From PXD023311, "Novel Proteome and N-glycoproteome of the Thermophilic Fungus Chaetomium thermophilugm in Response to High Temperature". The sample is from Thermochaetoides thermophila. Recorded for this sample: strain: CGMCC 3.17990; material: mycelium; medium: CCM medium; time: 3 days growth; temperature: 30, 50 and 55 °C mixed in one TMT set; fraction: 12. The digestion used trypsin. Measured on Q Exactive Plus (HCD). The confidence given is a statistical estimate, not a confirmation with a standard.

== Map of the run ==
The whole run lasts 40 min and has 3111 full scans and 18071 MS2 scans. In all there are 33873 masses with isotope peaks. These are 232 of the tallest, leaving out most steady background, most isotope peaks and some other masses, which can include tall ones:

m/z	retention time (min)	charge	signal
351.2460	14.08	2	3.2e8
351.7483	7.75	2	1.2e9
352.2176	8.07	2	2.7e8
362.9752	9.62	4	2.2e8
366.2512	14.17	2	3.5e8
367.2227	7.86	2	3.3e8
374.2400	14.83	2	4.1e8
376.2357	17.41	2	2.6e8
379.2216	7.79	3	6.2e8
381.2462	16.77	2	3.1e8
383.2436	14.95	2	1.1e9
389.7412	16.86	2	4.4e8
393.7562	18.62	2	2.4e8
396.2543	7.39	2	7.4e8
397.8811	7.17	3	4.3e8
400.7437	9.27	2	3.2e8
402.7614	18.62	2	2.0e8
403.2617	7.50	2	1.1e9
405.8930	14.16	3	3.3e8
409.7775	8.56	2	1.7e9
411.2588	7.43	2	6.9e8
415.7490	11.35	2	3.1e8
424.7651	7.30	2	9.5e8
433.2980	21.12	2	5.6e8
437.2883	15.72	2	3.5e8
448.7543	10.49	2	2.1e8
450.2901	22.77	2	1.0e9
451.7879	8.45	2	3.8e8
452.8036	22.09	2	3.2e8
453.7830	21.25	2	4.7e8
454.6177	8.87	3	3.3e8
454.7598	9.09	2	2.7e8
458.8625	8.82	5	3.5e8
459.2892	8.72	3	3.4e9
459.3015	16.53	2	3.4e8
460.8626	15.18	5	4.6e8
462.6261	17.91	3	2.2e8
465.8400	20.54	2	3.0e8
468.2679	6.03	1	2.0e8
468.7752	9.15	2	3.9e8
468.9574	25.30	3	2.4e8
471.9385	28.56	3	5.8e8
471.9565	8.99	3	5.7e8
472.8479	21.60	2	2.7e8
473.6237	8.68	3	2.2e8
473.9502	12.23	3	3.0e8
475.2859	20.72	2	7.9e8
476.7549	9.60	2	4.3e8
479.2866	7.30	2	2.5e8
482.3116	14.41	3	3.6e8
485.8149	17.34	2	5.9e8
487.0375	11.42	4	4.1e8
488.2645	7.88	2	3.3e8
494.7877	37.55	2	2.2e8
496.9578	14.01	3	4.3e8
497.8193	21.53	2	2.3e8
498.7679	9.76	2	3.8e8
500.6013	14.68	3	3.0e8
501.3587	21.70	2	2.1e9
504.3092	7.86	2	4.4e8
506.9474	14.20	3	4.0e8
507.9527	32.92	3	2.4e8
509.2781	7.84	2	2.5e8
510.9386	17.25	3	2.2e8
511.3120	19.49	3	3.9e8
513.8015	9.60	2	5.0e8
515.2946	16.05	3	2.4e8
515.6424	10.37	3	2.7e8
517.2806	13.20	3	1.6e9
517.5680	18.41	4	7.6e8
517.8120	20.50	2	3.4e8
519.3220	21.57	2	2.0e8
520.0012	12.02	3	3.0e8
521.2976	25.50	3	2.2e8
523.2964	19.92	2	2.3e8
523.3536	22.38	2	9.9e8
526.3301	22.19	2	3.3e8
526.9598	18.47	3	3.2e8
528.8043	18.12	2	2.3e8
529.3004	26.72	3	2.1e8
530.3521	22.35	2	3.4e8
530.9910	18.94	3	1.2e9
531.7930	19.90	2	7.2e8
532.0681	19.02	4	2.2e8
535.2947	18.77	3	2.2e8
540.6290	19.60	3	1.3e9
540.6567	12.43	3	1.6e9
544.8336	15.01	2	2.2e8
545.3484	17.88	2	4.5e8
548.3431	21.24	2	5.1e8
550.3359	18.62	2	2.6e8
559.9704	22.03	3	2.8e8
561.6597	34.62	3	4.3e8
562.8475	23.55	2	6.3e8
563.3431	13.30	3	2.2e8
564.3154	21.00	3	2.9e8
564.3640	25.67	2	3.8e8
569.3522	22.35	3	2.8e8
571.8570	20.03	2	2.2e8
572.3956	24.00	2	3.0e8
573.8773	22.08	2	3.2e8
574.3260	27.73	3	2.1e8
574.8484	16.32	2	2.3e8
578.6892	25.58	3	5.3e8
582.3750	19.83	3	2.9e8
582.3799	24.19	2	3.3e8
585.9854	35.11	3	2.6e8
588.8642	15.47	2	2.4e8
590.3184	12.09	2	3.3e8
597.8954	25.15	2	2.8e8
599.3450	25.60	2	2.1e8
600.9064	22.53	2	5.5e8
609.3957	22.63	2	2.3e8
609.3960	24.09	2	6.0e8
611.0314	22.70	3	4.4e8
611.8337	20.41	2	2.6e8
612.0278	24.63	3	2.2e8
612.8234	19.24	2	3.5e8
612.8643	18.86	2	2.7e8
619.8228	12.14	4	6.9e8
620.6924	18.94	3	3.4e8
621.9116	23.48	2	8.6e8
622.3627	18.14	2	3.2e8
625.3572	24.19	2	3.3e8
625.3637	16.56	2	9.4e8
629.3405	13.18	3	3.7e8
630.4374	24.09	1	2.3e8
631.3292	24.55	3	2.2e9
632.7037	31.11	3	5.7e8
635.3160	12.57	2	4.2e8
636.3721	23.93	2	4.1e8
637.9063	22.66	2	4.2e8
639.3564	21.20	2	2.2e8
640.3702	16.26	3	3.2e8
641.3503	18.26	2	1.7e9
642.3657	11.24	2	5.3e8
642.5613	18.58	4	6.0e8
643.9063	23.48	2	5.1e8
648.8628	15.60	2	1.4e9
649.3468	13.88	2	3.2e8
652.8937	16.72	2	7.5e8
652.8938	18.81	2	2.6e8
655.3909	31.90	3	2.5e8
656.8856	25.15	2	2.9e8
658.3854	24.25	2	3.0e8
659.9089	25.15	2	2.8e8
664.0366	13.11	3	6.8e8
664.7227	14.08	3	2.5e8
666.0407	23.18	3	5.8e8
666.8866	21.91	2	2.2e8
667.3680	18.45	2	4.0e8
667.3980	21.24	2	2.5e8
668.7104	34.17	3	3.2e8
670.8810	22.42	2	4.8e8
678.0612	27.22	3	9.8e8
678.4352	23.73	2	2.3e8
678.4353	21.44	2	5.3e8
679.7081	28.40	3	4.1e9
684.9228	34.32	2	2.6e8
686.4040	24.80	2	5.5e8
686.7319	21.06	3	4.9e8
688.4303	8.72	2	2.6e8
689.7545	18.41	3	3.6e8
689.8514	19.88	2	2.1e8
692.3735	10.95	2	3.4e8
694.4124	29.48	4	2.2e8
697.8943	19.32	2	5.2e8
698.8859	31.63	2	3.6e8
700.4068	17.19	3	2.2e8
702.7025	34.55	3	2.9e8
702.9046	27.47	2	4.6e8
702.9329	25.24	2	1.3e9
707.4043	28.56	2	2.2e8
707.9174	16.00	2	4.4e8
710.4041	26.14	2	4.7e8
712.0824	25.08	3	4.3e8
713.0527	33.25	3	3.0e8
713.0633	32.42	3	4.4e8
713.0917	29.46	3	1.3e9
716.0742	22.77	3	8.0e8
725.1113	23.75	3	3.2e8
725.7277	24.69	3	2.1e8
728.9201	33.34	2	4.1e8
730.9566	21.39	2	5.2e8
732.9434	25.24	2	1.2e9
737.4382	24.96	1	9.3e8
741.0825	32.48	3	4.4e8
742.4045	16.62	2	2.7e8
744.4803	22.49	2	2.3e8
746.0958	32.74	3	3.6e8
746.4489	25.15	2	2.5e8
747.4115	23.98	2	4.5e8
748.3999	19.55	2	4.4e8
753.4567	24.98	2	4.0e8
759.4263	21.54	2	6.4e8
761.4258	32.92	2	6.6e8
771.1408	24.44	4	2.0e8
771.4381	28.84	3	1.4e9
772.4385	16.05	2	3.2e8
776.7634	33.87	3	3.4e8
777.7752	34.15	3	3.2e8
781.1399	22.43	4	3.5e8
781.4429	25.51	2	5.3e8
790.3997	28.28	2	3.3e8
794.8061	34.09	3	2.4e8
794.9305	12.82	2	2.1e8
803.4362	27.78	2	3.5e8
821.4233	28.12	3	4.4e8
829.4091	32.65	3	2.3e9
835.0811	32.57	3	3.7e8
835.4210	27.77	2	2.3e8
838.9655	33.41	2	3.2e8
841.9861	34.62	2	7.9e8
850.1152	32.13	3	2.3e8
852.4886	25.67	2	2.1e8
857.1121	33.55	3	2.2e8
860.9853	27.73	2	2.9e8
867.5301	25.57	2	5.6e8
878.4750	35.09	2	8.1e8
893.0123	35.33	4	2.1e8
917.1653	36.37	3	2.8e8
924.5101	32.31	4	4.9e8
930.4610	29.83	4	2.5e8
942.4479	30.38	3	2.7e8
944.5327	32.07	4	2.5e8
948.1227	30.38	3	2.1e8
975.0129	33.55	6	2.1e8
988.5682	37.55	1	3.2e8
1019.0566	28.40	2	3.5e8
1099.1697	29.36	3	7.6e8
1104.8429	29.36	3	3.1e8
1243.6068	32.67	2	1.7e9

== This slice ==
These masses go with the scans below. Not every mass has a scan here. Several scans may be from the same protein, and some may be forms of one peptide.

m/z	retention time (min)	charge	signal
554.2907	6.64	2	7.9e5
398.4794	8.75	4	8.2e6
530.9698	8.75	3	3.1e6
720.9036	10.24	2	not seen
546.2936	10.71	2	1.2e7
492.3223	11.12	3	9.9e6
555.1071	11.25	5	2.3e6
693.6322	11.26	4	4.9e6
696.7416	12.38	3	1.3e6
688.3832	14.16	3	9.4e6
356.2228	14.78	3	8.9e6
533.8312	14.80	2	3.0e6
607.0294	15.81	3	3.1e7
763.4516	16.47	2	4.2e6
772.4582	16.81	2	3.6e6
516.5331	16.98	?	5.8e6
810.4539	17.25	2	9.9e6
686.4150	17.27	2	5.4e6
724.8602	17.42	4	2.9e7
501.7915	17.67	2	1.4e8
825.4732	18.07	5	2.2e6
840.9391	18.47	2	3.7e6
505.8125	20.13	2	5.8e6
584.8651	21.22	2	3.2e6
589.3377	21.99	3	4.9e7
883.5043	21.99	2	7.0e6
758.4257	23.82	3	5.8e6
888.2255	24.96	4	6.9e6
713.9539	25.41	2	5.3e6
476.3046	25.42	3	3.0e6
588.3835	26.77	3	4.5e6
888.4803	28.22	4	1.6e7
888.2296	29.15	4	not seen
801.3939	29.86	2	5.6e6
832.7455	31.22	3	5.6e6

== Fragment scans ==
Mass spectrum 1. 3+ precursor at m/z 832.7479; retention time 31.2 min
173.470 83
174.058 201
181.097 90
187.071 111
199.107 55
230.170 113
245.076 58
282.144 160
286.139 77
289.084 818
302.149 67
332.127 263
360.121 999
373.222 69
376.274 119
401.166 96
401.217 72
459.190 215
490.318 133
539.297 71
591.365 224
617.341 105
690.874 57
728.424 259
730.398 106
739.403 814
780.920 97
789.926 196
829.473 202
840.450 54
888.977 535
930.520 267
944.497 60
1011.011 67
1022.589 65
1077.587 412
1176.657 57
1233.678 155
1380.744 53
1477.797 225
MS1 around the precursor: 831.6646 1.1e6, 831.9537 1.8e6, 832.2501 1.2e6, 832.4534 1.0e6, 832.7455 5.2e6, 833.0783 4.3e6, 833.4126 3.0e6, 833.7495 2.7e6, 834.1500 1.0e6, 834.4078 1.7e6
Explained peaks: -
Best match: unknown

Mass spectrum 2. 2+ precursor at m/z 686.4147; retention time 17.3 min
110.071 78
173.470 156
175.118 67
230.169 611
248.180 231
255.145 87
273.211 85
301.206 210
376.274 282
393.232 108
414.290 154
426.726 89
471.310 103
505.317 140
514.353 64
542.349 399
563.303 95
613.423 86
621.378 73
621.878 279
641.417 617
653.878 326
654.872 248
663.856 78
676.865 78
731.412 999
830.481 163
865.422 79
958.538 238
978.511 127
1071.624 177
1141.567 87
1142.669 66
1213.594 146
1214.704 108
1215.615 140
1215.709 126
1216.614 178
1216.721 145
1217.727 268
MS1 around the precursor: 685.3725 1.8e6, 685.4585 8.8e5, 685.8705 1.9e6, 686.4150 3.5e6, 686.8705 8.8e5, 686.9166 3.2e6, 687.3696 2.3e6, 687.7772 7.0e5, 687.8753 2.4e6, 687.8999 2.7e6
Explained peaks: 376.274 [y1 +K[+229.1629]] | 505.317 [y2 +E] | 731.412 [y4 +PQ[+0.9840]] | 830.481 [y5 +V] | 958.538 [y7 +GA] | 1071.624 [y8 +L] | 301.206 [b1 +[+229.1629]-A] | 414.290 [b2 +L] | 471.310 [b3 +G] | 542.349 [b4 +A] | 641.417 [b5 +V] | 273.211 [a1] | 514.353 [a4] | 613.423 [a5] | 230.169 [intact tag]
Best match: [+229.1629]-ALGAVPQ[+0.9840]EK[+229.1629]
Confidence: 0.98

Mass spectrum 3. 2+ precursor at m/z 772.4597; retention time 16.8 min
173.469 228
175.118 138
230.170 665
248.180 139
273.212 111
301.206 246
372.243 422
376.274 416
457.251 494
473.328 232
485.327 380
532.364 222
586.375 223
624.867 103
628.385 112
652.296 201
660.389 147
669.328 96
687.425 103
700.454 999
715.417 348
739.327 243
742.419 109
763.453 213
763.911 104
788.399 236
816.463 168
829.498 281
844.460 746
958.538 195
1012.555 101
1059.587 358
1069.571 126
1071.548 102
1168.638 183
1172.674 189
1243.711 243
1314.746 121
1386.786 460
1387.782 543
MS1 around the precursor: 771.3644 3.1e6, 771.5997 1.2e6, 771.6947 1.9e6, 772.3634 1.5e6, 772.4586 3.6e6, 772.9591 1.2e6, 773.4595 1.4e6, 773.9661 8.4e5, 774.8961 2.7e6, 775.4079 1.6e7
Explained peaks: 376.274 [y1 +K[+229.1629]] | 532.364 [y3 +GV] | 700.454 [y5 +PA] | 829.498 [y6 +E] | 958.538 [y7 +E] | 1059.587 [y8 +T] | 1172.674 [y9 +L] | 1243.711 [y10 +A] | 301.206 [b1 +[+229.1629]-A] | 372.243 [b2 +A] | 485.327 [b3 +L] | 586.375 [b4 +T] | 715.417 [b5 +E] | 844.460 [b6 +E] | 1012.555 [b8 +PA] | 1069.571 [b9 +G] | 1168.638 [b10 +V] | 273.212 [a1] | 687.425 [a5] | 816.463 [a6] | 763.453 [p-H2O^2+] | 230.170 [intact tag]
Best match: [+229.1629]-AALTEEPAGVK[+229.1629]
Confidence: 0.99

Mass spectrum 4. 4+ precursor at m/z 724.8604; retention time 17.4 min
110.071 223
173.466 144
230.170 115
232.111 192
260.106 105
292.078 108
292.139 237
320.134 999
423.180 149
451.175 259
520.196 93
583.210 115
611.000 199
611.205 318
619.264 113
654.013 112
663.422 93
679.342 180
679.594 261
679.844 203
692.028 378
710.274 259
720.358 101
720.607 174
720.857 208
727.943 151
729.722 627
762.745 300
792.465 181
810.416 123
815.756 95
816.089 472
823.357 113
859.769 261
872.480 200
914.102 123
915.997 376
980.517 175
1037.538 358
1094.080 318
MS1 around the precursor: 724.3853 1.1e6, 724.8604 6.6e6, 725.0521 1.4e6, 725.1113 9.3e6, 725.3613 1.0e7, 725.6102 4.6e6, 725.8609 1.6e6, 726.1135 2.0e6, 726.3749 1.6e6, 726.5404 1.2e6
Explained peaks: -
Best match: no peptide assigned

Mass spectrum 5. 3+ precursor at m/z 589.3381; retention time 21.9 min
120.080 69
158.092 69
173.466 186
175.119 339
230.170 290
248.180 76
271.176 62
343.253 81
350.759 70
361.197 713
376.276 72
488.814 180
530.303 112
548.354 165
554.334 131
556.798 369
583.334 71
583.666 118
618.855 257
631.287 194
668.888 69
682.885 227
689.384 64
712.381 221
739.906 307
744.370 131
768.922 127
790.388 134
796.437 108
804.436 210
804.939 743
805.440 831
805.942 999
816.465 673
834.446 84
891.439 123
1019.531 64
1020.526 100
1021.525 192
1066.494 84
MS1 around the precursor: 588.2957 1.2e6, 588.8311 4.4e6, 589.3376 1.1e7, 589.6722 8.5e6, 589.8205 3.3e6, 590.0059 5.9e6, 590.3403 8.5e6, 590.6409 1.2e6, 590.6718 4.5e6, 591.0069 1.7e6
Explained peaks: 175.119 [y1 +R] | 530.303 [y4 +QNL] | 790.388 [y6 +ME] | 1066.494 [y8 +FE] | 712.381 [y9^2+ +K[+229.1629]] | 343.253 [b1 +[+229.1629]-I] | 350.759 [b2^2+ +K[+229.1629]] | 488.814 [b4^2+ +FE] | 554.334 [b5^2+ +M] | 618.855 [b6^2+ +E] | 682.885 [b7^2+ +Q] | 739.906 [b8^2+ +N] | 158.092 [y1-NH3] | 271.176 [y2-NH3] | 583.334 [p-H2O^3+] | 583.666 [p-NH3^3+] | 120.080 [Imm-F] | 230.170 [intact tag]
Best match: [+229.1629]-IK[+229.1629]FEMEQNLR
Confidence: 0.99

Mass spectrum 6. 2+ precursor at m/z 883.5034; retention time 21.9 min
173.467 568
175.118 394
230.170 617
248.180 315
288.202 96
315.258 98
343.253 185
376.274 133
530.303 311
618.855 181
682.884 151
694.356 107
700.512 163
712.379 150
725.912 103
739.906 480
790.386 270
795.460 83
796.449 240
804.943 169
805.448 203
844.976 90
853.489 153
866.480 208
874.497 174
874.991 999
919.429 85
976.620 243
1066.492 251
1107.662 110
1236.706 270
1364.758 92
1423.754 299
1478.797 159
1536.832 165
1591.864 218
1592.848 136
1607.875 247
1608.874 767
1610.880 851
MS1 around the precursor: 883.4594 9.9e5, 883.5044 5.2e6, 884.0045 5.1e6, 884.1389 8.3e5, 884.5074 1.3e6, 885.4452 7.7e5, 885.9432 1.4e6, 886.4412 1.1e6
The same neutral mass as scan 5, in a different charge state and at about the same time. Recurring here: scan 5's b6^2+, b7^2+, b8^2+, y1, y4, y6, y8 and y9^2+.
Explained peaks: 175.118 [y1 +R] | 288.202 [y2 +L] | 530.303 [y4 +QN] | 790.386 [y6 +ME] | 919.429 [y7 +E] | 1066.492 [y8 +F] | 1423.754 [y9 +K[+229.1629]] | 712.379 [y9^2+] | 343.253 [b1 +[+229.1629]-I] | 700.512 [b2 +K[+229.1629]] | 976.620 [b4 +FE] | 1107.662 [b5 +M] | 1236.706 [b6 +E] | 618.855 [b6^2+] | 1364.758 [b7 +Q] | 682.884 [b7^2+] | 1478.797 [b8 +N] | 739.906 [b8^2+] | 796.449 [b9^2+ +L] | 315.258 [a1] | 874.497 [p-H2O^2+] | 874.991 [p-NH3^2+] | 230.170 [intact tag]
Best match: [+229.1629]-IK[+229.1629]FEMEQNLR
Confidence: 0.99

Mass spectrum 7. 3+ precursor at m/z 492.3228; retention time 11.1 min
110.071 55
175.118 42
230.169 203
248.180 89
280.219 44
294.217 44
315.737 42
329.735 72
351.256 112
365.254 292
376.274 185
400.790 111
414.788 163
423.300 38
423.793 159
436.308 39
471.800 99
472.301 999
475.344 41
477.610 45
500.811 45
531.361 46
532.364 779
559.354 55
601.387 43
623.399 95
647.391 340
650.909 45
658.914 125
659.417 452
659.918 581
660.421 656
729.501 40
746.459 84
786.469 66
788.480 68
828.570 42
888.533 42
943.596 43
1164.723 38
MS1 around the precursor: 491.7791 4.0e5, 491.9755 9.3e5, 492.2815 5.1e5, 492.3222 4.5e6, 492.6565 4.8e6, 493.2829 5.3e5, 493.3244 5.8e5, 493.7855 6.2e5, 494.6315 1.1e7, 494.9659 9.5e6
Explained peaks: 376.274 [y1 +K[+229.1629]] | 475.344 [y2 +V] | 888.533 [y6] | 294.217 [b1^2+ +[+229.1629]-K[+229.1629]] | 329.735 [b2^2+ +A] | 500.811 [b5^2+ +NEV] | 230.169 [intact tag]
Best match: [+229.1629]-K[+229.1629]ANEVVK[+229.1629]
Confidence: 0.60

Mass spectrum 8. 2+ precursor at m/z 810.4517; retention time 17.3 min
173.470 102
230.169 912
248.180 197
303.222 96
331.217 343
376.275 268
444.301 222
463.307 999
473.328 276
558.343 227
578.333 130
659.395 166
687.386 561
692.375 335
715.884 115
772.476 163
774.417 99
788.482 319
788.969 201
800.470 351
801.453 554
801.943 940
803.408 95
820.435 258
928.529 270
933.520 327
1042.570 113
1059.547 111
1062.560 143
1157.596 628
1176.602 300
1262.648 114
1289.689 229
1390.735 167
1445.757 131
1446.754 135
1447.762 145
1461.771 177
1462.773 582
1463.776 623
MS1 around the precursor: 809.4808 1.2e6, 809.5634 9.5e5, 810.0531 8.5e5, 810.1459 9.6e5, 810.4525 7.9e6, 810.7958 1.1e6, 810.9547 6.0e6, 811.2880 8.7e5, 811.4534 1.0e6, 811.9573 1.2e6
Explained peaks: 376.275 [y1 +K[+229.1629]] | 463.307 [y2 +S] | 578.333 [y3 +D] | 692.375 [y4 +N] | 820.435 [y5 +Q] | 933.520 [y6 +L] | 1062.560 [y7 +E] | 1176.602 [y8 +N] | 1289.689 [y9 +L] | 331.217 [b1 +[+229.1629]-T] | 444.301 [b2 +L] | 558.343 [b3 +N] | 687.386 [b4 +E] | 800.470 [b5 +L] | 928.529 [b6 +Q] | 1042.570 [b7 +N] | 1157.596 [b8 +D] | 803.408 [y5-NH3] | 303.222 [a1] | 659.395 [a4] | 772.476 [a5] | 801.453 [p-H2O^2+] | 801.943 [p-NH3^2+] | 230.169 [intact tag]
Best match: [+229.1629]-TLNELQNDSK[+229.1629]
Confidence: 0.99

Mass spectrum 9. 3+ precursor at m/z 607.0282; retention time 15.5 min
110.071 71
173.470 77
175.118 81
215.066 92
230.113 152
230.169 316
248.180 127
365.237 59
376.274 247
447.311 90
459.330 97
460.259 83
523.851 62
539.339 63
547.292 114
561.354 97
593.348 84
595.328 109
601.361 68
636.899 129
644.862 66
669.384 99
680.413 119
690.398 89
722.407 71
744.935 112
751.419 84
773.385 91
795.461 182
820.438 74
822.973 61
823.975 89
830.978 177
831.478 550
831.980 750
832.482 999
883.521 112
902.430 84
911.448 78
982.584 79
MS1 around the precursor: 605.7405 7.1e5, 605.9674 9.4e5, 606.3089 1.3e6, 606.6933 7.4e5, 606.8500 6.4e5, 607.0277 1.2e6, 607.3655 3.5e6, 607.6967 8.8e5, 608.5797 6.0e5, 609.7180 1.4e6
Explained peaks: 376.274 [y1 +K[+229.1629]] | 459.330 [y4^2+ +ALK[+229.1629]] | 523.851 [y5^2+ +E] | 636.899 [y7^2+ +PE] | 680.413 [y8^2+ +S] | 744.935 [y9^2+ +E] | 460.259 [b2 +[+229.1629]-TE] | 547.292 [b3 +S] | 773.385 [b5 +PE] | 902.430 [b6 +E] | 722.407 [b9^2+ +ALK[+229.1629]] | 230.169 [intact tag]
Best match: [+229.1629]-TESPEEALK[+229.1629]K[+229.1629]
Confidence: 0.99

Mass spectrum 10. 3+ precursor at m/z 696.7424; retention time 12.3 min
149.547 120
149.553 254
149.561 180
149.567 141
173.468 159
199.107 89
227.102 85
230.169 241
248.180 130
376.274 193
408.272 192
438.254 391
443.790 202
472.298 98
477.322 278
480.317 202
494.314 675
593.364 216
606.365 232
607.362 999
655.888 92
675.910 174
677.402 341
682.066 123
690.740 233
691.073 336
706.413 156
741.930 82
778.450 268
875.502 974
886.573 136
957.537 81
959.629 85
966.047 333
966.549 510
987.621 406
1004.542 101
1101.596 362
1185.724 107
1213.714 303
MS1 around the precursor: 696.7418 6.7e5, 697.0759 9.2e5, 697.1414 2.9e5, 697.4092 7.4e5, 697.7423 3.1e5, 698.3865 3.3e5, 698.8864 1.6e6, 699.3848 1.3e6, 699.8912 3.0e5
Explained peaks: 376.274 [y1 +K[+229.1629]] | 477.322 [y2 +T] | 606.365 [y3 +E] | 677.402 [y4 +A] | 778.450 [y5 +T] | 875.502 [y6 +P] | 438.254 [y6^2+] | 1004.542 [y7 +E] | 1101.596 [y8 +P] | 408.272 [b3^2+ +[+229.1629]-VK[+229.1629]E] | 886.573 [b4 +A] | 443.790 [b4^2+] | 987.621 [b5 +T] | 494.314 [b5^2+] | 1213.714 [b7 +PE] | 607.362 [b7^2+] | 655.888 [b8^2+ +P] | 706.413 [b9^2+ +T] | 741.930 [b10^2+ +A] | 959.629 [a5] | 1185.724 [a7] | 690.740 [p-H2O^3+] | 199.107 [int TP] | 227.102 [int PE] | 230.169 [intact tag] | 691.073 [p-H2O^3+ iso1]
Best match: [+229.1629]-VK[+229.1629]EATPEPTAETK[+229.1629]
Confidence: 0.99

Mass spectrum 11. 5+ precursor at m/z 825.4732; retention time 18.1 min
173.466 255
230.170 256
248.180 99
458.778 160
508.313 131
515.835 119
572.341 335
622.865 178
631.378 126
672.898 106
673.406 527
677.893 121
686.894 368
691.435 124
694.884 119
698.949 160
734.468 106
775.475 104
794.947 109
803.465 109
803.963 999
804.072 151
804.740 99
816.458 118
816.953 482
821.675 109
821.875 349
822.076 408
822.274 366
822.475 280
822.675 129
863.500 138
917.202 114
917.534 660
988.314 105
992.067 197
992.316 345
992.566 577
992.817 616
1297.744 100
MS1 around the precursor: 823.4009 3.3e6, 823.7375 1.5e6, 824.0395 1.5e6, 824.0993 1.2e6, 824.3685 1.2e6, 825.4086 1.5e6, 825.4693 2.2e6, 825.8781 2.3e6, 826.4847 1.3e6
Explained peaks: 673.406 [y4] | 515.835 [y5^2+ +K[+229.1629]] | 698.949 [y9^2+] | 734.468 [y10^2+ +A] | 458.778 [b4^2+] | 508.313 [b5^2+ +V] | 572.341 [b6^2+ +Q] | 622.865 [b7^2+ +T] | 686.894 [b8^2+ +Q] | 677.893 [b8-H2O^2+] | 821.875 [p-H2O^5+] | 822.076 [p-NH3^5+] | 230.170 [intact tag] | 822.274 [p-NH3^5+ iso1] | 822.475 [p-NH3^5+ iso2] | 822.675 [p-NH3^5+ iso3]
Best match: [+229.1629]-K[+229.1629]AEEVQTQPAEELK[+229.1629]Q[+0.9840]EEAPAVVK[+229.1629]PAEK[+229.1629]
Confidence: 0.50
Other possibilities: [+229.1629]-K[+229.1629]AEEVQTQPAEELK[+229.1629]QEEAPAVVK[+229.1629]PAEK[+229.1629] picked at isotope +1, probability 0.30

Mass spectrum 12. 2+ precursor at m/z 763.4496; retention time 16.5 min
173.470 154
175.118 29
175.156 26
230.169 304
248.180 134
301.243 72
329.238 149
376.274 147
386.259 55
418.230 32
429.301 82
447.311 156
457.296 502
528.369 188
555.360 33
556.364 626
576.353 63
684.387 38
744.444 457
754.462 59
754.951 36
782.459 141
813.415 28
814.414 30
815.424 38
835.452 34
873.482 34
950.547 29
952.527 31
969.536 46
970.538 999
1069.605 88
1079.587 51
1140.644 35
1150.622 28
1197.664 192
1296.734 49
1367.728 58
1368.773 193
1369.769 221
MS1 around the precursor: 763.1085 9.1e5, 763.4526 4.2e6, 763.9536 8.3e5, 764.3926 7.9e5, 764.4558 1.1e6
Explained peaks: 376.274 [y1 +K[+229.1629]] | 447.311 [y2 +A] | 576.353 [y3 +E] | 744.444 [y5 +PA] | 873.482 [y6 +E] | 970.538 [y7 +P] | 1069.605 [y8 +V] | 1140.644 [y9 +A] | 1197.664 [y10 +G] | 329.238 [b1 +[+229.1629]-V] | 386.259 [b2 +G] | 457.296 [b3 +A] | 556.364 [b4 +V] | 782.459 [b6 +PE] | 950.547 [b8 +PA] | 1079.587 [b9 +E] | 1150.622 [b10 +A] | 952.527 [y7-H2O] | 301.243 [a1] | 429.301 [a3] | 528.369 [a4] | 754.462 [a6] | 230.169 [intact tag]
Best match: [+229.1629]-VGAVPEPAEAK[+229.1629]
Confidence: 0.99

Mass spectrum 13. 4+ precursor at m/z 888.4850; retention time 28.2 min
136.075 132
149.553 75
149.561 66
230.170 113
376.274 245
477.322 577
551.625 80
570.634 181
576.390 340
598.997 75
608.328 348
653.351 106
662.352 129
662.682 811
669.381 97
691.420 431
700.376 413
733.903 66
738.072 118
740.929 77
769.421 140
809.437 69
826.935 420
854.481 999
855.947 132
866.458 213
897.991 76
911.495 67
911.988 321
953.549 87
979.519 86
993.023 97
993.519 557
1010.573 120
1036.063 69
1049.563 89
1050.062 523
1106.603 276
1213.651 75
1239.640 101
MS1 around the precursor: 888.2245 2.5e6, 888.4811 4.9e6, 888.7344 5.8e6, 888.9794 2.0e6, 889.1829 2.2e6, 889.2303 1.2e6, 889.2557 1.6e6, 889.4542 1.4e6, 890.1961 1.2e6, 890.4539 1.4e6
Explained peaks: 376.274 [y1 +K[+229.1629]] | 477.322 [y2 +T] | 576.390 [y3 +V] | 691.420 [y4 +D] | 854.481 [y5 +Y] | 953.549 [y6 +V] | 1010.573 [y7 +G] | 1239.640 [y9 +DN] | 669.381 [b8^2+] | 733.903 [b9^2+ +E] | 769.421 [b10^2+ +A] | 826.935 [b11^2+ +N[+0.9840]] | 551.625 [b11^3+] | 570.634 [b12^3+ +G] | 911.988 [b13^2+ +I] | 608.328 [b13^3+] | 993.519 [b14^2+ +Y] | 662.682 [b14^3+] | 1050.062 [b15^2+ +I] | 700.376 [b15^3+] | 1106.603 [b16^2+ +I] | 738.072 [b16^3+] | 1213.651 [b18^2+ +VD] | 809.437 [b18^3+] | 866.458 [b20^3+ +NG] | 136.075 [Imm-Y] | 230.170 [intact tag]
Best match: [+229.1629]-AEVAQHK[+229.1629]DEAN[+0.9840]GIYIIVDNGVYDVTK[+229.1629] picked at isotope +1
Confidence: 0.90

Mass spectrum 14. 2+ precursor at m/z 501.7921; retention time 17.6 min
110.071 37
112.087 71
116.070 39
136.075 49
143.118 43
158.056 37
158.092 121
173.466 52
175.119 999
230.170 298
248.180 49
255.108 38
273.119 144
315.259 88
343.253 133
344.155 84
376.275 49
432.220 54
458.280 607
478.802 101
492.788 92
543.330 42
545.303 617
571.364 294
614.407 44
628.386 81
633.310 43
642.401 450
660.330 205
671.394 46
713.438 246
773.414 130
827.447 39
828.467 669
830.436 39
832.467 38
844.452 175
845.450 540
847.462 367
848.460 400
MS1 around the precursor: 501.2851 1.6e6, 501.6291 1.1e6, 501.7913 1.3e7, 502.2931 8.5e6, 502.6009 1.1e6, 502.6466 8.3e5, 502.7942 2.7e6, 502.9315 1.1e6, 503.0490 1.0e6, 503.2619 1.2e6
Explained peaks: 175.119 [y1 +R] | 432.220 [y4 +AAD] | 545.303 [y5 +L] | 660.330 [y6 +D] | 343.253 [b1 +[+229.1629]-L] | 458.280 [b2 +D] | 571.364 [b3 +L] | 642.401 [b4 +A] | 713.438 [b5 +A] | 828.467 [b6 +D] | 158.092 [y1-NH3] | 273.119 [y2-NH3] | 344.155 [y3-NH3] | 315.259 [a1] | 614.407 [a4] | 492.788 [p-H2O^2+] | 112.087 [Imm-R-NH3] | 230.170 [intact tag]
Best match: [+229.1629]-LDLAADR
Confidence: 0.60
Other possibilities: [+229.1629]-IDIAADR, probability 0.35
These differ only by I and L, which have the same mass.

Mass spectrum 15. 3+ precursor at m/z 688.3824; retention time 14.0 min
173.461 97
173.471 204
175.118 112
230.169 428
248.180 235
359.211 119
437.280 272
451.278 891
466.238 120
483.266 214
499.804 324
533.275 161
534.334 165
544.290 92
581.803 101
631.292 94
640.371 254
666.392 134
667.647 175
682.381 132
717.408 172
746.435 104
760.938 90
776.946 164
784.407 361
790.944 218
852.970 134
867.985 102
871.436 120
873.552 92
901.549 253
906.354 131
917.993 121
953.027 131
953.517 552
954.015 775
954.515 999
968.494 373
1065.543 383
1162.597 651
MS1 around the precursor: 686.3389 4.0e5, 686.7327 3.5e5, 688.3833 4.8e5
Explained peaks: 175.118 [y1 +R] | 483.266 [y5] | 784.407 [y8 +PGF] | 871.436 [y9 +S] | 968.494 [y10 +P] | 1065.543 [y11 +P] | 533.275 [y11^2+] | 1162.597 [y12 +P] | 581.803 [y12^2+] | 852.970 [y15^2+ +GQK[+229.1629]] | 359.211 [b1 +[+229.1629]-E] | 544.290 [b3 +GQ] | 901.549 [b4 +K[+229.1629]] | 451.278 [b4^2+] | 499.804 [b5^2+ +P] | 640.371 [b8^2+ +PPS] | 717.408 [b10^2+ +PG] | 790.944 [b11^2+ +F] | 867.985 [b13^2+ +PG] | 466.238 [y5-NH3] | 873.552 [a4] | 682.381 [p-H2O^3+] | 230.169 [intact tag]
Best match: [+229.1629]-EGQK[+229.1629]PPPSPGFPGPGR
Confidence: 0.99

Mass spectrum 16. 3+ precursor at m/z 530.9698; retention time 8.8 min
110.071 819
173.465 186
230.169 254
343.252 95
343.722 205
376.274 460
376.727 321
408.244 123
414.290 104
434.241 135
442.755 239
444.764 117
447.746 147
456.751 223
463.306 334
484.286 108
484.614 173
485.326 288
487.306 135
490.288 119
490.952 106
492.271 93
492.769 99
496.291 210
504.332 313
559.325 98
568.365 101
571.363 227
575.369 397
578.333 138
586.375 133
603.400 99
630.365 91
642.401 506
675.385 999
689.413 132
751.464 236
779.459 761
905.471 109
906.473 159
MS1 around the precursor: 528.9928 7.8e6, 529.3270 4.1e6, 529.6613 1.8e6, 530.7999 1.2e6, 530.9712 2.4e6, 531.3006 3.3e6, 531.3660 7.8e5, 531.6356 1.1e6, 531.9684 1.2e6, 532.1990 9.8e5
Explained peaks: 376.274 [y1 +K[+229.1629]] | 463.306 [y2 +S] | 578.333 [y3 +D] | 675.385 [y4 +P] | 343.252 [b1 +[+229.1629]-L] | 571.363 [b3 +VE] | 642.401 [b4 +A] | 779.459 [b5 +H] | 751.464 [a5] | 110.071 [Imm-H] | 230.169 [intact tag]
Best match: [+229.1629]-LVEAHHPDSK[+229.1629]
Confidence: 0.99

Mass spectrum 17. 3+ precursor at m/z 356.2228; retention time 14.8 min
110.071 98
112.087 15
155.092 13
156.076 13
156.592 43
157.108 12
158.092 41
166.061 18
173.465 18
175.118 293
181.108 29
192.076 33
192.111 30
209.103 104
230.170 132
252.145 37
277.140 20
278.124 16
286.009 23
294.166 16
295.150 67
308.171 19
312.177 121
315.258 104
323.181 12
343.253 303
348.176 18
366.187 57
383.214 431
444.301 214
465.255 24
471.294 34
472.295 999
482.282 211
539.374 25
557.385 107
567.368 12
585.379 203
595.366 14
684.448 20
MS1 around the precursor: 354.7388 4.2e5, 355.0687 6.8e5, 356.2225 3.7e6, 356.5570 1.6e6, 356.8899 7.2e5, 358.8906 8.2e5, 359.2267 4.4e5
Explained peaks: 175.118 [y1 +R] | 312.177 [y2 +H] | 156.592 [y2^2+] | 383.214 [y3 +A] | 192.111 [y3^2+] | 482.282 [y4 +V] | 595.366 [y5 +I] | 343.253 [b1 +[+229.1629]-L] | 472.295 [b2 +E] | 585.379 [b3 +I] | 684.448 [b4 +V] | 157.108 [y1-H2O] | 158.092 [y1-NH3] | 294.166 [y2-H2O] | 295.150 [y2-NH3] | 366.187 [y3-NH3] | 465.255 [y4-NH3] | 567.368 [b3-H2O] | 315.258 [a1] | 444.301 [a2] | 557.385 [a3] | 181.108 [int AH-CO] | 209.103 [int AH] | 308.171 [int VAH] | 110.071 [Imm-H] | 112.087 [Imm-R-NH3] | 230.170 [intact tag]
Best match: [+229.1629]-LEIVAHR
Confidence: 0.99

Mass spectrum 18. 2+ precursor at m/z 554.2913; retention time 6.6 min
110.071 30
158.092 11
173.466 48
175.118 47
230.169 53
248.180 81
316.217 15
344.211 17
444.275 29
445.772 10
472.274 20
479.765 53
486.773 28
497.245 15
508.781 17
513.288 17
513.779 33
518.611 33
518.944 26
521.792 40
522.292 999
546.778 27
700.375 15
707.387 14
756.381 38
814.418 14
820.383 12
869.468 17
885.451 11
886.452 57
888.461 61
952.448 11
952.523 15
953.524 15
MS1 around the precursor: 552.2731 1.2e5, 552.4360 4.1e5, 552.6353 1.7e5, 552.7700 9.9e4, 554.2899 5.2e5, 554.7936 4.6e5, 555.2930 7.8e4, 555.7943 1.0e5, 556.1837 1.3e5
Explained peaks: 175.118 [y1 +R] | 344.211 [b1 +[+229.1629]-N] | 472.274 [b2 +Q] | 820.383 [b5 +M[+15.9949]SN] | 158.092 [y1-NH3] | 700.375 [y6-CH4SO] | 756.381 [b5-CH4SO] | 869.468 [b6-CH4SO] | 316.217 [a1] | 444.275 [a2] | 522.292 [p-CH4SO^2+] | 230.169 [intact tag]
Best match: [+229.1629]-NQM[+15.9949]SNLR
Confidence: 0.90

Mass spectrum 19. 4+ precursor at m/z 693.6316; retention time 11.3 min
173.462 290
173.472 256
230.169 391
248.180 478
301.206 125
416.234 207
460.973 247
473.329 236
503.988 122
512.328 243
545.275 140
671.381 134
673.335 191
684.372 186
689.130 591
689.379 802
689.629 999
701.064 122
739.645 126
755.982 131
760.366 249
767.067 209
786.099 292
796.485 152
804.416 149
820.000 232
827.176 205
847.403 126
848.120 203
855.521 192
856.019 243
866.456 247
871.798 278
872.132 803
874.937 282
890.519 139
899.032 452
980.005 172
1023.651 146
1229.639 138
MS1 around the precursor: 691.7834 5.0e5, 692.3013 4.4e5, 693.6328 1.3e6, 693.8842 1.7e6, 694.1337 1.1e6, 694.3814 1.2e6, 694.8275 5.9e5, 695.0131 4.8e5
Explained peaks: 473.329 [y2 +PK[+229.1629]] | 1023.651 [y7] | 512.328 [y7^2+] | 460.973 [y8^3+ +K[+229.1629]] | 503.988 [y9^3+ +E] | 820.000 [y10^2+ +E] | 855.521 [y11^2+ +A] | 899.032 [y12^2+ +S] | 786.099 [y17^3+] | 301.206 [b1 +[+229.1629]-A] | 416.234 [b2 +D] | 545.275 [b3 +E] | 673.335 [b4 +Q] | 760.366 [b5 +S] | 847.403 [b6 +S] | 874.937 [b12^2+] | 980.005 [b14^2+ +PL] | 767.067 [b17^3+ +PSR] | 796.485 [y5-NH3] | 890.519 [y12-NH3^2+] | 689.130 [p-H2O^4+] | 689.379 [p-NH3^4+] | 230.169 [intact tag] | 689.629 [p-NH3^4+ iso1] | 856.019 [y11^2+ iso1]
Best match: [+229.1629]-ADEQSSQSAEEK[+229.1629]PLPSRPK[+229.1629]
Confidence: 0.99

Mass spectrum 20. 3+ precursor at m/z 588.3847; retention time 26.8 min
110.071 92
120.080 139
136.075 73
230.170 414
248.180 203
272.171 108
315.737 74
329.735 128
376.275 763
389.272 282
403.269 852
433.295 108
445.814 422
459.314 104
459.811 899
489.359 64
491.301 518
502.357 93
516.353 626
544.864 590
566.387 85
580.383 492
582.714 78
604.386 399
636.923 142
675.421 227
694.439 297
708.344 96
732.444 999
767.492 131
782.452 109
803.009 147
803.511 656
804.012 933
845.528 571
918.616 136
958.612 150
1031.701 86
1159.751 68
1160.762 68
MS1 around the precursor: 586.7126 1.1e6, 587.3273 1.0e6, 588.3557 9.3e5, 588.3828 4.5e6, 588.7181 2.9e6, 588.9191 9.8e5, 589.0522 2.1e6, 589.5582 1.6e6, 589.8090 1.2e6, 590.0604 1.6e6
Explained peaks: 376.275 [y1 +K[+229.1629]] | 491.301 [y2 +D] | 604.386 [y3 +I] | 675.421 [y4 +A] | 732.444 [y5 +G] | 845.528 [y6 +L] | 958.612 [y7 +I] | 329.735 [b2^2+ +[+229.1629]-K[+229.1629]A] | 403.269 [b3^2+ +F] | 918.616 [b4 +I] | 459.811 [b4^2+] | 1031.701 [b5 +L] | 516.353 [b5^2+] | 544.864 [b6^2+ +G] | 1159.751 [b7 +A] | 580.383 [b7^2+] | 636.923 [b8^2+ +I] | 694.439 [b9^2+ +D] | 582.714 [p-NH3^3+] | 120.080 [Imm-F] | 230.170 [intact tag] | 1160.762 [b7 iso1]
Best match: [+229.1629]-K[+229.1629]AFILGAIDK[+229.1629]
Confidence: 0.99

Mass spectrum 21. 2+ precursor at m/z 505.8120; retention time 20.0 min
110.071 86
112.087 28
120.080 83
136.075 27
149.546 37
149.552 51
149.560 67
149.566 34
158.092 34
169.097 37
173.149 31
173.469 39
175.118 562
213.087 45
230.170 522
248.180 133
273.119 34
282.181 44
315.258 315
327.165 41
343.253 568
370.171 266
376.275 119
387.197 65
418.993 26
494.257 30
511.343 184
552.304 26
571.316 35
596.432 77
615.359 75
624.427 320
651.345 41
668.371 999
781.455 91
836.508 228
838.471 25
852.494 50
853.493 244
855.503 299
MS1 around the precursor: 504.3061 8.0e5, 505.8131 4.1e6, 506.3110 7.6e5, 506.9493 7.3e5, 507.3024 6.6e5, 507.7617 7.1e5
Explained peaks: 175.118 [y1 +R] | 387.197 [y3 +PD] | 571.316 [y5 +AL] | 668.371 [y6 +P] | 343.253 [b1 +[+229.1629]-L] | 511.343 [b3 +PA] | 624.427 [b4 +L] | 836.508 [b6 +PD] | 158.092 [y1-NH3] | 273.119 [y2-NH3] | 370.171 [y3-NH3] | 651.345 [y6-NH3] | 315.258 [a1] | 596.432 [a4] | 169.097 [int PA] | 213.087 [int PD] | 282.181 [int PAL] | 494.257 [int PALPD] | 112.087 [Imm-R-NH3] | 230.170 [intact tag]
Best match: [+229.1629]-LPALPDR
Confidence: 0.98

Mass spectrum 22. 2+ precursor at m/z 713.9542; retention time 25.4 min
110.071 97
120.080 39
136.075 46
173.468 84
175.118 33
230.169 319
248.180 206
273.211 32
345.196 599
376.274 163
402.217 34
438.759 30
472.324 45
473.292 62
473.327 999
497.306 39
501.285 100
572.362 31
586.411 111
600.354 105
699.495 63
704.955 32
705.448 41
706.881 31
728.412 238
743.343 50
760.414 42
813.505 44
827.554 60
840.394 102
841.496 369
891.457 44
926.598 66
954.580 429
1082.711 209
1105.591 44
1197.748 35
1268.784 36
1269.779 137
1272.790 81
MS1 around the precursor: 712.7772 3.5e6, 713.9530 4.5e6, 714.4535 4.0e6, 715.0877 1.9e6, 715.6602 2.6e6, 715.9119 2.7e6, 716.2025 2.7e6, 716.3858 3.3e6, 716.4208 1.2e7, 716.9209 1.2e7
Explained peaks: 376.274 [y1 +K[+229.1629]] | 473.327 [y2 +P] | 586.411 [y3 +I] | 699.495 [y4 +L] | 827.554 [y5 +Q] | 1082.711 [y8 +GVV] | 345.196 [b1 +[+229.1629]-N[+0.9840]] | 402.217 [b2 +G] | 501.285 [b3 +V] | 600.354 [b4 +V] | 728.412 [b5 +Q] | 841.496 [b6 +L] | 954.580 [b7 +I] | 473.292 [a3] | 572.362 [a4] | 813.505 [a6] | 704.955 [p-H2O^2+] | 230.169 [intact tag]
Best match: [+229.1629]-N[+0.9840]GVVQLIPK[+229.1629]
Confidence: 0.99

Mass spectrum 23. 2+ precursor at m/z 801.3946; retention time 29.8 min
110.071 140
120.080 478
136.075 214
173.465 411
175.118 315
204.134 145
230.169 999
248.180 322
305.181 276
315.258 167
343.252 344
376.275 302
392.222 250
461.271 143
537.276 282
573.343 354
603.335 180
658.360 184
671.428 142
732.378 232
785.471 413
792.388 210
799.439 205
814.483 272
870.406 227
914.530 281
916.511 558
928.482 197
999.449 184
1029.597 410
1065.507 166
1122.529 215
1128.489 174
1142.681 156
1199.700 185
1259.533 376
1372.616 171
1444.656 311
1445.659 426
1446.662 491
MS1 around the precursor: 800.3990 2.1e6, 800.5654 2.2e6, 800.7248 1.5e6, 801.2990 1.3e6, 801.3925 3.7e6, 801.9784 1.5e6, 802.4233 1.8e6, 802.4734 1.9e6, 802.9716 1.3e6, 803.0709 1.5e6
Explained peaks: 175.118 [y1 +R] | 537.276 [y5] | 870.406 [y8 +FGE] | 999.449 [y9 +E] | 1128.489 [y10 +E] | 1259.533 [y11 +M] | 343.252 [b1 +[+229.1629]-L] | 603.335 [b3 +ME] | 732.378 [b4 +E] | 1065.507 [b7 +FGE] | 1122.529 [b8 +G] | 315.258 [a1] | 792.388 [p-H2O^2+] | 120.080 [Imm-F] | 230.169 [intact tag]
Best match: [+229.1629]-LMEEFGEGFASR
Confidence: 0.99

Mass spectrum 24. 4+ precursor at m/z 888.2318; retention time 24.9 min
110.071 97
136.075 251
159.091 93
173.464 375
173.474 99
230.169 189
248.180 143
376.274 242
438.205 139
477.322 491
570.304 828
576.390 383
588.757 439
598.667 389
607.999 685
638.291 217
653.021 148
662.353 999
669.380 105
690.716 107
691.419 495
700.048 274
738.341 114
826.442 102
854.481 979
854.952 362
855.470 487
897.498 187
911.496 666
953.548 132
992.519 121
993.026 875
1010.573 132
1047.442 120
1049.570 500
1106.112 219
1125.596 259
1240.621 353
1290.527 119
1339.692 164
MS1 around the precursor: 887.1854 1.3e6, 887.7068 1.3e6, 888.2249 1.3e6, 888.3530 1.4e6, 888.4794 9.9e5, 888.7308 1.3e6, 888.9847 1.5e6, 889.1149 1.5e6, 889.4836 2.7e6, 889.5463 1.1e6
Explained peaks: 376.274 [y1 +K[+229.1629]] | 477.322 [y2 +T] | 576.390 [y3 +V] | 691.419 [y4 +D] | 854.481 [y5 +Y] | 953.548 [y6 +V] | 1010.573 [y7 +G] | 1125.596 [y8 +N[+0.9840]] | 1240.621 [y9 +D] | 1339.692 [y10 +V] | 669.380 [b8^2+] | 826.442 [b11^2+ +EAN] | 854.952 [b12^2+ +G] | 570.304 [b12^3+] | 911.496 [b13^2+ +I] | 607.999 [b13^3+] | 993.026 [b14^2+ +Y] | 662.353 [b14^3+] | 1049.570 [b15^2+ +I] | 700.048 [b15^3+] | 1106.112 [b16^2+ +I] | 110.071 [Imm-H] | 136.075 [Imm-Y] | 230.169 [intact tag]
Best match: [+229.1629]-AEVAQHK[+229.1629]DEANGIYIIVDN[+0.9840]GVYDVTK[+229.1629]
Confidence: 0.98

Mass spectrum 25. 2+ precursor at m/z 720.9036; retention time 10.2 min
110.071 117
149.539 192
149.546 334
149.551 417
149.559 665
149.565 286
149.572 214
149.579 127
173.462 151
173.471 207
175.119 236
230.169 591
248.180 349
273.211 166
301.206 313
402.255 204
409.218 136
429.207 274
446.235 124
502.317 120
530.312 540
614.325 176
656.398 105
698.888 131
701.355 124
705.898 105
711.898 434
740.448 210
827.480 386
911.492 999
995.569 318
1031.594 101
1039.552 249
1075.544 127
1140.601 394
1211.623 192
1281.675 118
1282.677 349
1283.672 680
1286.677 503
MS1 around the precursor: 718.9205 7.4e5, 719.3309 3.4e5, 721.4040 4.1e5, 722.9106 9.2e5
Explained peaks: 175.119 [y1 +R] | 446.235 [y4 +PSS] | 614.325 [y6 +PA] | 701.355 [y7 +S] | 911.492 [y9 +PI] | 1039.552 [y10 +Q] | 1140.601 [y11 +T] | 301.206 [b1 +[+229.1629]-A] | 402.255 [b2 +T] | 530.312 [b3 +Q] | 740.448 [b5 +PI] | 827.480 [b6 +S] | 995.569 [b8 +PA] | 429.207 [y4-NH3] | 273.211 [a1] | 502.317 [a3] | 711.898 [p-H2O^2+] | 230.169 [intact tag]
Best match: [+229.1629]-ATQPISPAPSSR
Confidence: 0.99

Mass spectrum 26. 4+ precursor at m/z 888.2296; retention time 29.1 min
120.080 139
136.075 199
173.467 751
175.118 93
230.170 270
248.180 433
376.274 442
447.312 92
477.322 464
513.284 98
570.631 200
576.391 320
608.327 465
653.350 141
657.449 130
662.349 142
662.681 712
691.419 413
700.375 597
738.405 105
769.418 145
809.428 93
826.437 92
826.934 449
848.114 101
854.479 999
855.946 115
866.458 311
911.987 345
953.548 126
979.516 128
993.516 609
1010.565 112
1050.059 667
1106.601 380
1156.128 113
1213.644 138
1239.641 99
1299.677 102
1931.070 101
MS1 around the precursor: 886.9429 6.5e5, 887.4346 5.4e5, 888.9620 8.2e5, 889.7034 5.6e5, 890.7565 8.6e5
The same precursor as scan 24, but 4 min later. A modification may sit on another residue here, which would move the fragments between the two sites. The peaks in common include that scan's y1, y2, y3, y4, y5, y6 and y7.
Explained peaks: 376.274 [y1 +K[+229.1629]] | 477.322 [y2 +T] | 576.391 [y3 +V] | 691.419 [y4 +D] | 854.479 [y5 +Y] | 953.548 [y6 +V] | 1010.565 [y7 +G] | 1239.641 [y9 +DN] | 769.418 [b10^2+] | 513.284 [b10^3+] | 826.934 [b11^2+ +N[+0.9840]] | 570.631 [b12^3+ +G] | 911.987 [b13^2+ +I] | 608.327 [b13^3+] | 993.516 [b14^2+ +Y] | 662.681 [b14^3+] | 1050.059 [b15^2+ +I] | 700.375 [b15^3+] | 1106.601 [b16^2+ +I] | 1156.128 [b17^2+ +V] | 1213.644 [b18^2+ +D] | 809.428 [b18^3+] | 866.458 [b20^3+ +NG] | 738.405 [int QHK[+229.1629]D] | 136.075 [Imm-Y] | 230.170 [intact tag]
Best match: [+229.1629]-AEVAQHK[+229.1629]DEAN[+0.9840]GIYIIVDNGVYDVTK[+229.1629]
Confidence: 0.98

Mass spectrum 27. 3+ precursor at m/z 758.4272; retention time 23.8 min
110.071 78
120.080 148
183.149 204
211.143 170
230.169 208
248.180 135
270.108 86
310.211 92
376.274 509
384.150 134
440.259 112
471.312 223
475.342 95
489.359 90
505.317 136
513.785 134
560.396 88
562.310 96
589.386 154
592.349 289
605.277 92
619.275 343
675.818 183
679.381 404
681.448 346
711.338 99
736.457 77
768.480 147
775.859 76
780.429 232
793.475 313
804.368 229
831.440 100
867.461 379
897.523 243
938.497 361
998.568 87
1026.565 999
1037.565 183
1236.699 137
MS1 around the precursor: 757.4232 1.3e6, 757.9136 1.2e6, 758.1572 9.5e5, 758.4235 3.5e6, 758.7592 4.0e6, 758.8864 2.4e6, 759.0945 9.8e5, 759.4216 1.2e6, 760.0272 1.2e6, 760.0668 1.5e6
Explained peaks: 376.274 [y1 +K[+229.1629]] | 505.317 [y2 +E] | 592.349 [y3 +S] | 679.381 [y4 +S] | 780.429 [y5 +T] | 867.461 [y6 +S] | 938.497 [y7 +A] | 1037.565 [y8 +V] | 471.312 [b2 +[+229.1629]-QL] | 681.448 [b4 +PI] | 768.480 [b5 +S] | 897.523 [b6 +E] | 1026.565 [b7 +E] | 1236.699 [b9 +PI] | 998.568 [a7] | 183.149 [int LP-CO] | 211.143 [int LP] | 310.211 [int PIV] | 230.169 [intact tag]
Best match: [+229.1629]-QLPISEEPIVASTSSEK[+229.1629]
Confidence: 0.99

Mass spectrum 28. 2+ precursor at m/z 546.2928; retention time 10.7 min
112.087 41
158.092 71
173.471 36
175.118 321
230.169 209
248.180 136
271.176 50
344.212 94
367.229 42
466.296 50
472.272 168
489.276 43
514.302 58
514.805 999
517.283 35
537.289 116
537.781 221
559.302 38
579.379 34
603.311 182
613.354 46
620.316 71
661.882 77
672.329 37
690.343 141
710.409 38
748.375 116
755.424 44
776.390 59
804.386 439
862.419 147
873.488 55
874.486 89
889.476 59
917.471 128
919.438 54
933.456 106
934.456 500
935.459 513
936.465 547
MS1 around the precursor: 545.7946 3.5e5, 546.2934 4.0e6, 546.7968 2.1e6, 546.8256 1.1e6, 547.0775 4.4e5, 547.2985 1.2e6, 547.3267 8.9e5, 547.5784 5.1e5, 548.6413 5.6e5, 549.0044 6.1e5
Relative to scan 18, the neutral mass is about 16.00 Da lighter. Recurring here: scan 18's b1, b2 and y1. Moved by the same mass: that scan's b5 to 804.386.
Explained peaks: 175.118 [y1 +R] | 489.276 [y4 +SNL] | 620.316 [y5 +M] | 748.375 [y6 +Q] | 344.212 [b1 +[+229.1629]-N] | 472.272 [b2 +Q] | 603.311 [b3 +M] | 690.343 [b4 +S] | 804.386 [b5 +N] | 917.471 [b6 +L] | 158.092 [y1-NH3] | 271.176 [y2-NH3] | 672.329 [b4-H2O] | 776.390 [a5] | 889.476 [a6] | 537.289 [p-H2O^2+] | 537.781 [p-NH3^2+] | 112.087 [Imm-R-NH3] | 230.169 [intact tag]
Best match: [+229.1629]-NQMSNLR
Confidence: 0.99

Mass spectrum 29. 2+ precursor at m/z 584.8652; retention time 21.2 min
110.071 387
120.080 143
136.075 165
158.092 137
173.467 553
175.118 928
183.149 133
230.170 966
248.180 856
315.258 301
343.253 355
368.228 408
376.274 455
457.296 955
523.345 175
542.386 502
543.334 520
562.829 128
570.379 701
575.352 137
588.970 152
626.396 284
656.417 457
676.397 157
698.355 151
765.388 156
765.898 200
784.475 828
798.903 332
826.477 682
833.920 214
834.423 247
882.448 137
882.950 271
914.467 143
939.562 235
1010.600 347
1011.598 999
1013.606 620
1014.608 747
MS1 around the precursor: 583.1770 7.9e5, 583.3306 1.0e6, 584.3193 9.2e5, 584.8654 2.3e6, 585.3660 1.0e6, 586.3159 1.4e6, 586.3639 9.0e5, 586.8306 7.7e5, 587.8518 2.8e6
Explained peaks: 175.118 [y1 +R] | 626.396 [y5] | 826.477 [y7 +AE] | 343.253 [b1 +[+229.1629]-I] | 543.334 [b3 +AE] | 656.417 [b4 +L] | 784.475 [b5 +Q] | 158.092 [y1-NH3] | 368.228 [y3-NH3] | 315.258 [a1] | 230.170 [intact tag]
Best match: [+229.1629]-IAELQPIR
Confidence: 0.99

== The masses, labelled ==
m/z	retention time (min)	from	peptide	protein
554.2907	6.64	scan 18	[+229.1629]-NQM[+15.9949]SNLR	Uncharacterized protein (G0S3U6)
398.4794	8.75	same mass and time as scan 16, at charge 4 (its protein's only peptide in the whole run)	[+229.1629]-LVEAHHPDSK[+229.1629]	Putative carbohydrate binding protein (G0S2Z5) (rests on one peptide)
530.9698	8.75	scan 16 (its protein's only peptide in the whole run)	[+229.1629]-LVEAHHPDSK[+229.1629]	Putative carbohydrate binding protein (G0S2Z5) (rests on one peptide)
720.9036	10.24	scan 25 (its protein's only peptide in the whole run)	[+229.1629]-ATQPISPAPSSR	WD40 domain-containing protein (G0S6C2) (rests on one peptide)
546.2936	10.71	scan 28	[+229.1629]-NQMSNLR	Uncharacterized protein (G0S3U6)
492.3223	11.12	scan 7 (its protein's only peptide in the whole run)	[+229.1629]-K[+229.1629]ANEVVK[+229.1629] (uncertain)	Sterol 3-beta-glucosyltransferase (G0SB85), if the peptide is right (rests on one peptide)
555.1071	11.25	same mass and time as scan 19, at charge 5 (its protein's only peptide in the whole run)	[+229.1629]-ADEQSSQSAEEK[+229.1629]PLPSRPK[+229.1629]	Chitin biosynthesis protein (G0S177) (rests on one peptide)
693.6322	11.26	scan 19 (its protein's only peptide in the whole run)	[+229.1629]-ADEQSSQSAEEK[+229.1629]PLPSRPK[+229.1629]	Chitin biosynthesis protein (G0S177) (rests on one peptide)
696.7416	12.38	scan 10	[+229.1629]-VK[+229.1629]EATPEPTAETK[+229.1629]	Uncharacterized protein (G0SDS5)
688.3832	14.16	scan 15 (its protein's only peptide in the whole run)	[+229.1629]-EGQK[+229.1629]PPPSPGFPGPGR	Putative rab guanyl-nucleotide exchange factor (G0RXR6) (rests on one peptide)
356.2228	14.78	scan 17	[+229.1629]-LEIVAHR	Uncharacterized protein (G0S3U6)
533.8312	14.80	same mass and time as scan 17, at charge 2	[+229.1629]-LEIVAHR	Uncharacterized protein (G0S3U6)
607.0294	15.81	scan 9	[+229.1629]-TESPEEALK[+229.1629]K[+229.1629]	GrpE protein homolog (G0S257)
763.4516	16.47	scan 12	[+229.1629]-VGAVPEPAEAK[+229.1629]	Uncharacterized protein (G0SDS5)
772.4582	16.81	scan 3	[+229.1629]-AALTEEPAGVK[+229.1629]	Uncharacterized protein (G0SDS5)
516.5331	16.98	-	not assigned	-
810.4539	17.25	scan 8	[+229.1629]-TLNELQNDSK[+229.1629]	Uncharacterized protein (G0S3U6)
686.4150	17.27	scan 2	[+229.1629]-ALGAVPQ[+0.9840]EK[+229.1629]	GrpE protein homolog (G0S257)
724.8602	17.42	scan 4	not assigned	-
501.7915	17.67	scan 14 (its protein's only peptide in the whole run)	[+229.1629]-LDLAADR (I or L uncertain)	Ras-like protein (G0S3W0) (rests on one peptide)
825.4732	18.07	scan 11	[+229.1629]-K[+229.1629]AEEVQTQPAEELK[+229.1629]Q[+0.9840]EEAPAVVK[+229.1629]PAEK[+229.1629] (uncertain)	Uncharacterized protein (G0SDS5), if the peptide is right
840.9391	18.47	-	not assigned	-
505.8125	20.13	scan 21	[+229.1629]-LPALPDR	NUP133
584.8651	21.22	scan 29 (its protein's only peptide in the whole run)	[+229.1629]-IAELQPIR	Kinetochore protein Sos7 coiled-coil domain-containing protein (G0S0Z7) (rests on one peptide)
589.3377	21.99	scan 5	[+229.1629]-IK[+229.1629]FEMEQNLR	KRT9 of Homo sapiens (or a close relative), a contaminant
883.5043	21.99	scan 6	[+229.1629]-IK[+229.1629]FEMEQNLR	KRT9 of Homo sapiens (or a close relative), a contaminant
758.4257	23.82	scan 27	[+229.1629]-QLPISEEPIVASTSSEK[+229.1629]	Uncharacterized protein (G0SDS5)
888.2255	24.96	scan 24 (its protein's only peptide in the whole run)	[+229.1629]-AEVAQHK[+229.1629]DEANGIYIIVDN[+0.9840]GVYDVTK[+229.1629]	Putative cytochrome b5 protein (G0SDH6) (rests on one peptide)
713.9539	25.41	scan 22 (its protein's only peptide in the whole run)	[+229.1629]-N[+0.9840]GVVQLIPK[+229.1629]	Chitin synthase (G0SE66) (rests on one peptide)
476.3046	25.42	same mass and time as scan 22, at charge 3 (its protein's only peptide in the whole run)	[+229.1629]-N[+0.9840]GVVQLIPK[+229.1629]	Chitin synthase (G0SE66) (rests on one peptide)
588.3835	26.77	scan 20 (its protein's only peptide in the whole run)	[+229.1629]-K[+229.1629]AFILGAIDK[+229.1629]	Putative cap-binding protein (G0SE05) (rests on one peptide)
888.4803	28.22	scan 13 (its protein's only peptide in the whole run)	[+229.1629]-AEVAQHK[+229.1629]DEAN[+0.9840]GIYIIVDNGVYDVTK[+229.1629] picked at isotope +1	Putative cytochrome b5 protein (G0SDH6) (rests on one peptide)
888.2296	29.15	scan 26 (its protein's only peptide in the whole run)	[+229.1629]-AEVAQHK[+229.1629]DEAN[+0.9840]GIYIIVDNGVYDVTK[+229.1629]	Putative cytochrome b5 protein (G0SDH6) (rests on one peptide)
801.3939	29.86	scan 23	[+229.1629]-LMEEFGEGFASR	NUP133
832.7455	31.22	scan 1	not assigned	-

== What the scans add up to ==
- Scans 2 and 9: 2 peptides of GrpE protein homolog (CTHT_0016060, G0S257, Chaetomium thermophilum). These scans cover residues 92-101 and 160-168 of its 262 residues.
- Scans 3, 10, 12 and 27: 4 peptides of Uncharacterized protein (CTHT_0052820, G0SDS5, Chaetomium thermophilum). These scans cover residues 106-122, 1224-1234, 3137-3147 and 4202-4214 of its 6883 residues. Scan 11 may belong here too.
- Scans 8, 17, 18 and 28: 3 peptides of Uncharacterized protein (CTHT_0038930, G0S3U6, Chaetomium thermophilum). These scans cover residues 284-290, 299-305 and 351-360 of its 490 residues.
- Scans 21 and 23: 2 peptides of Nucleoporin NUP133 (NUP133, G0S9A7, Chaetomium thermophilum). These scans cover residues 128-134 and 980-991 of its 1364 residues.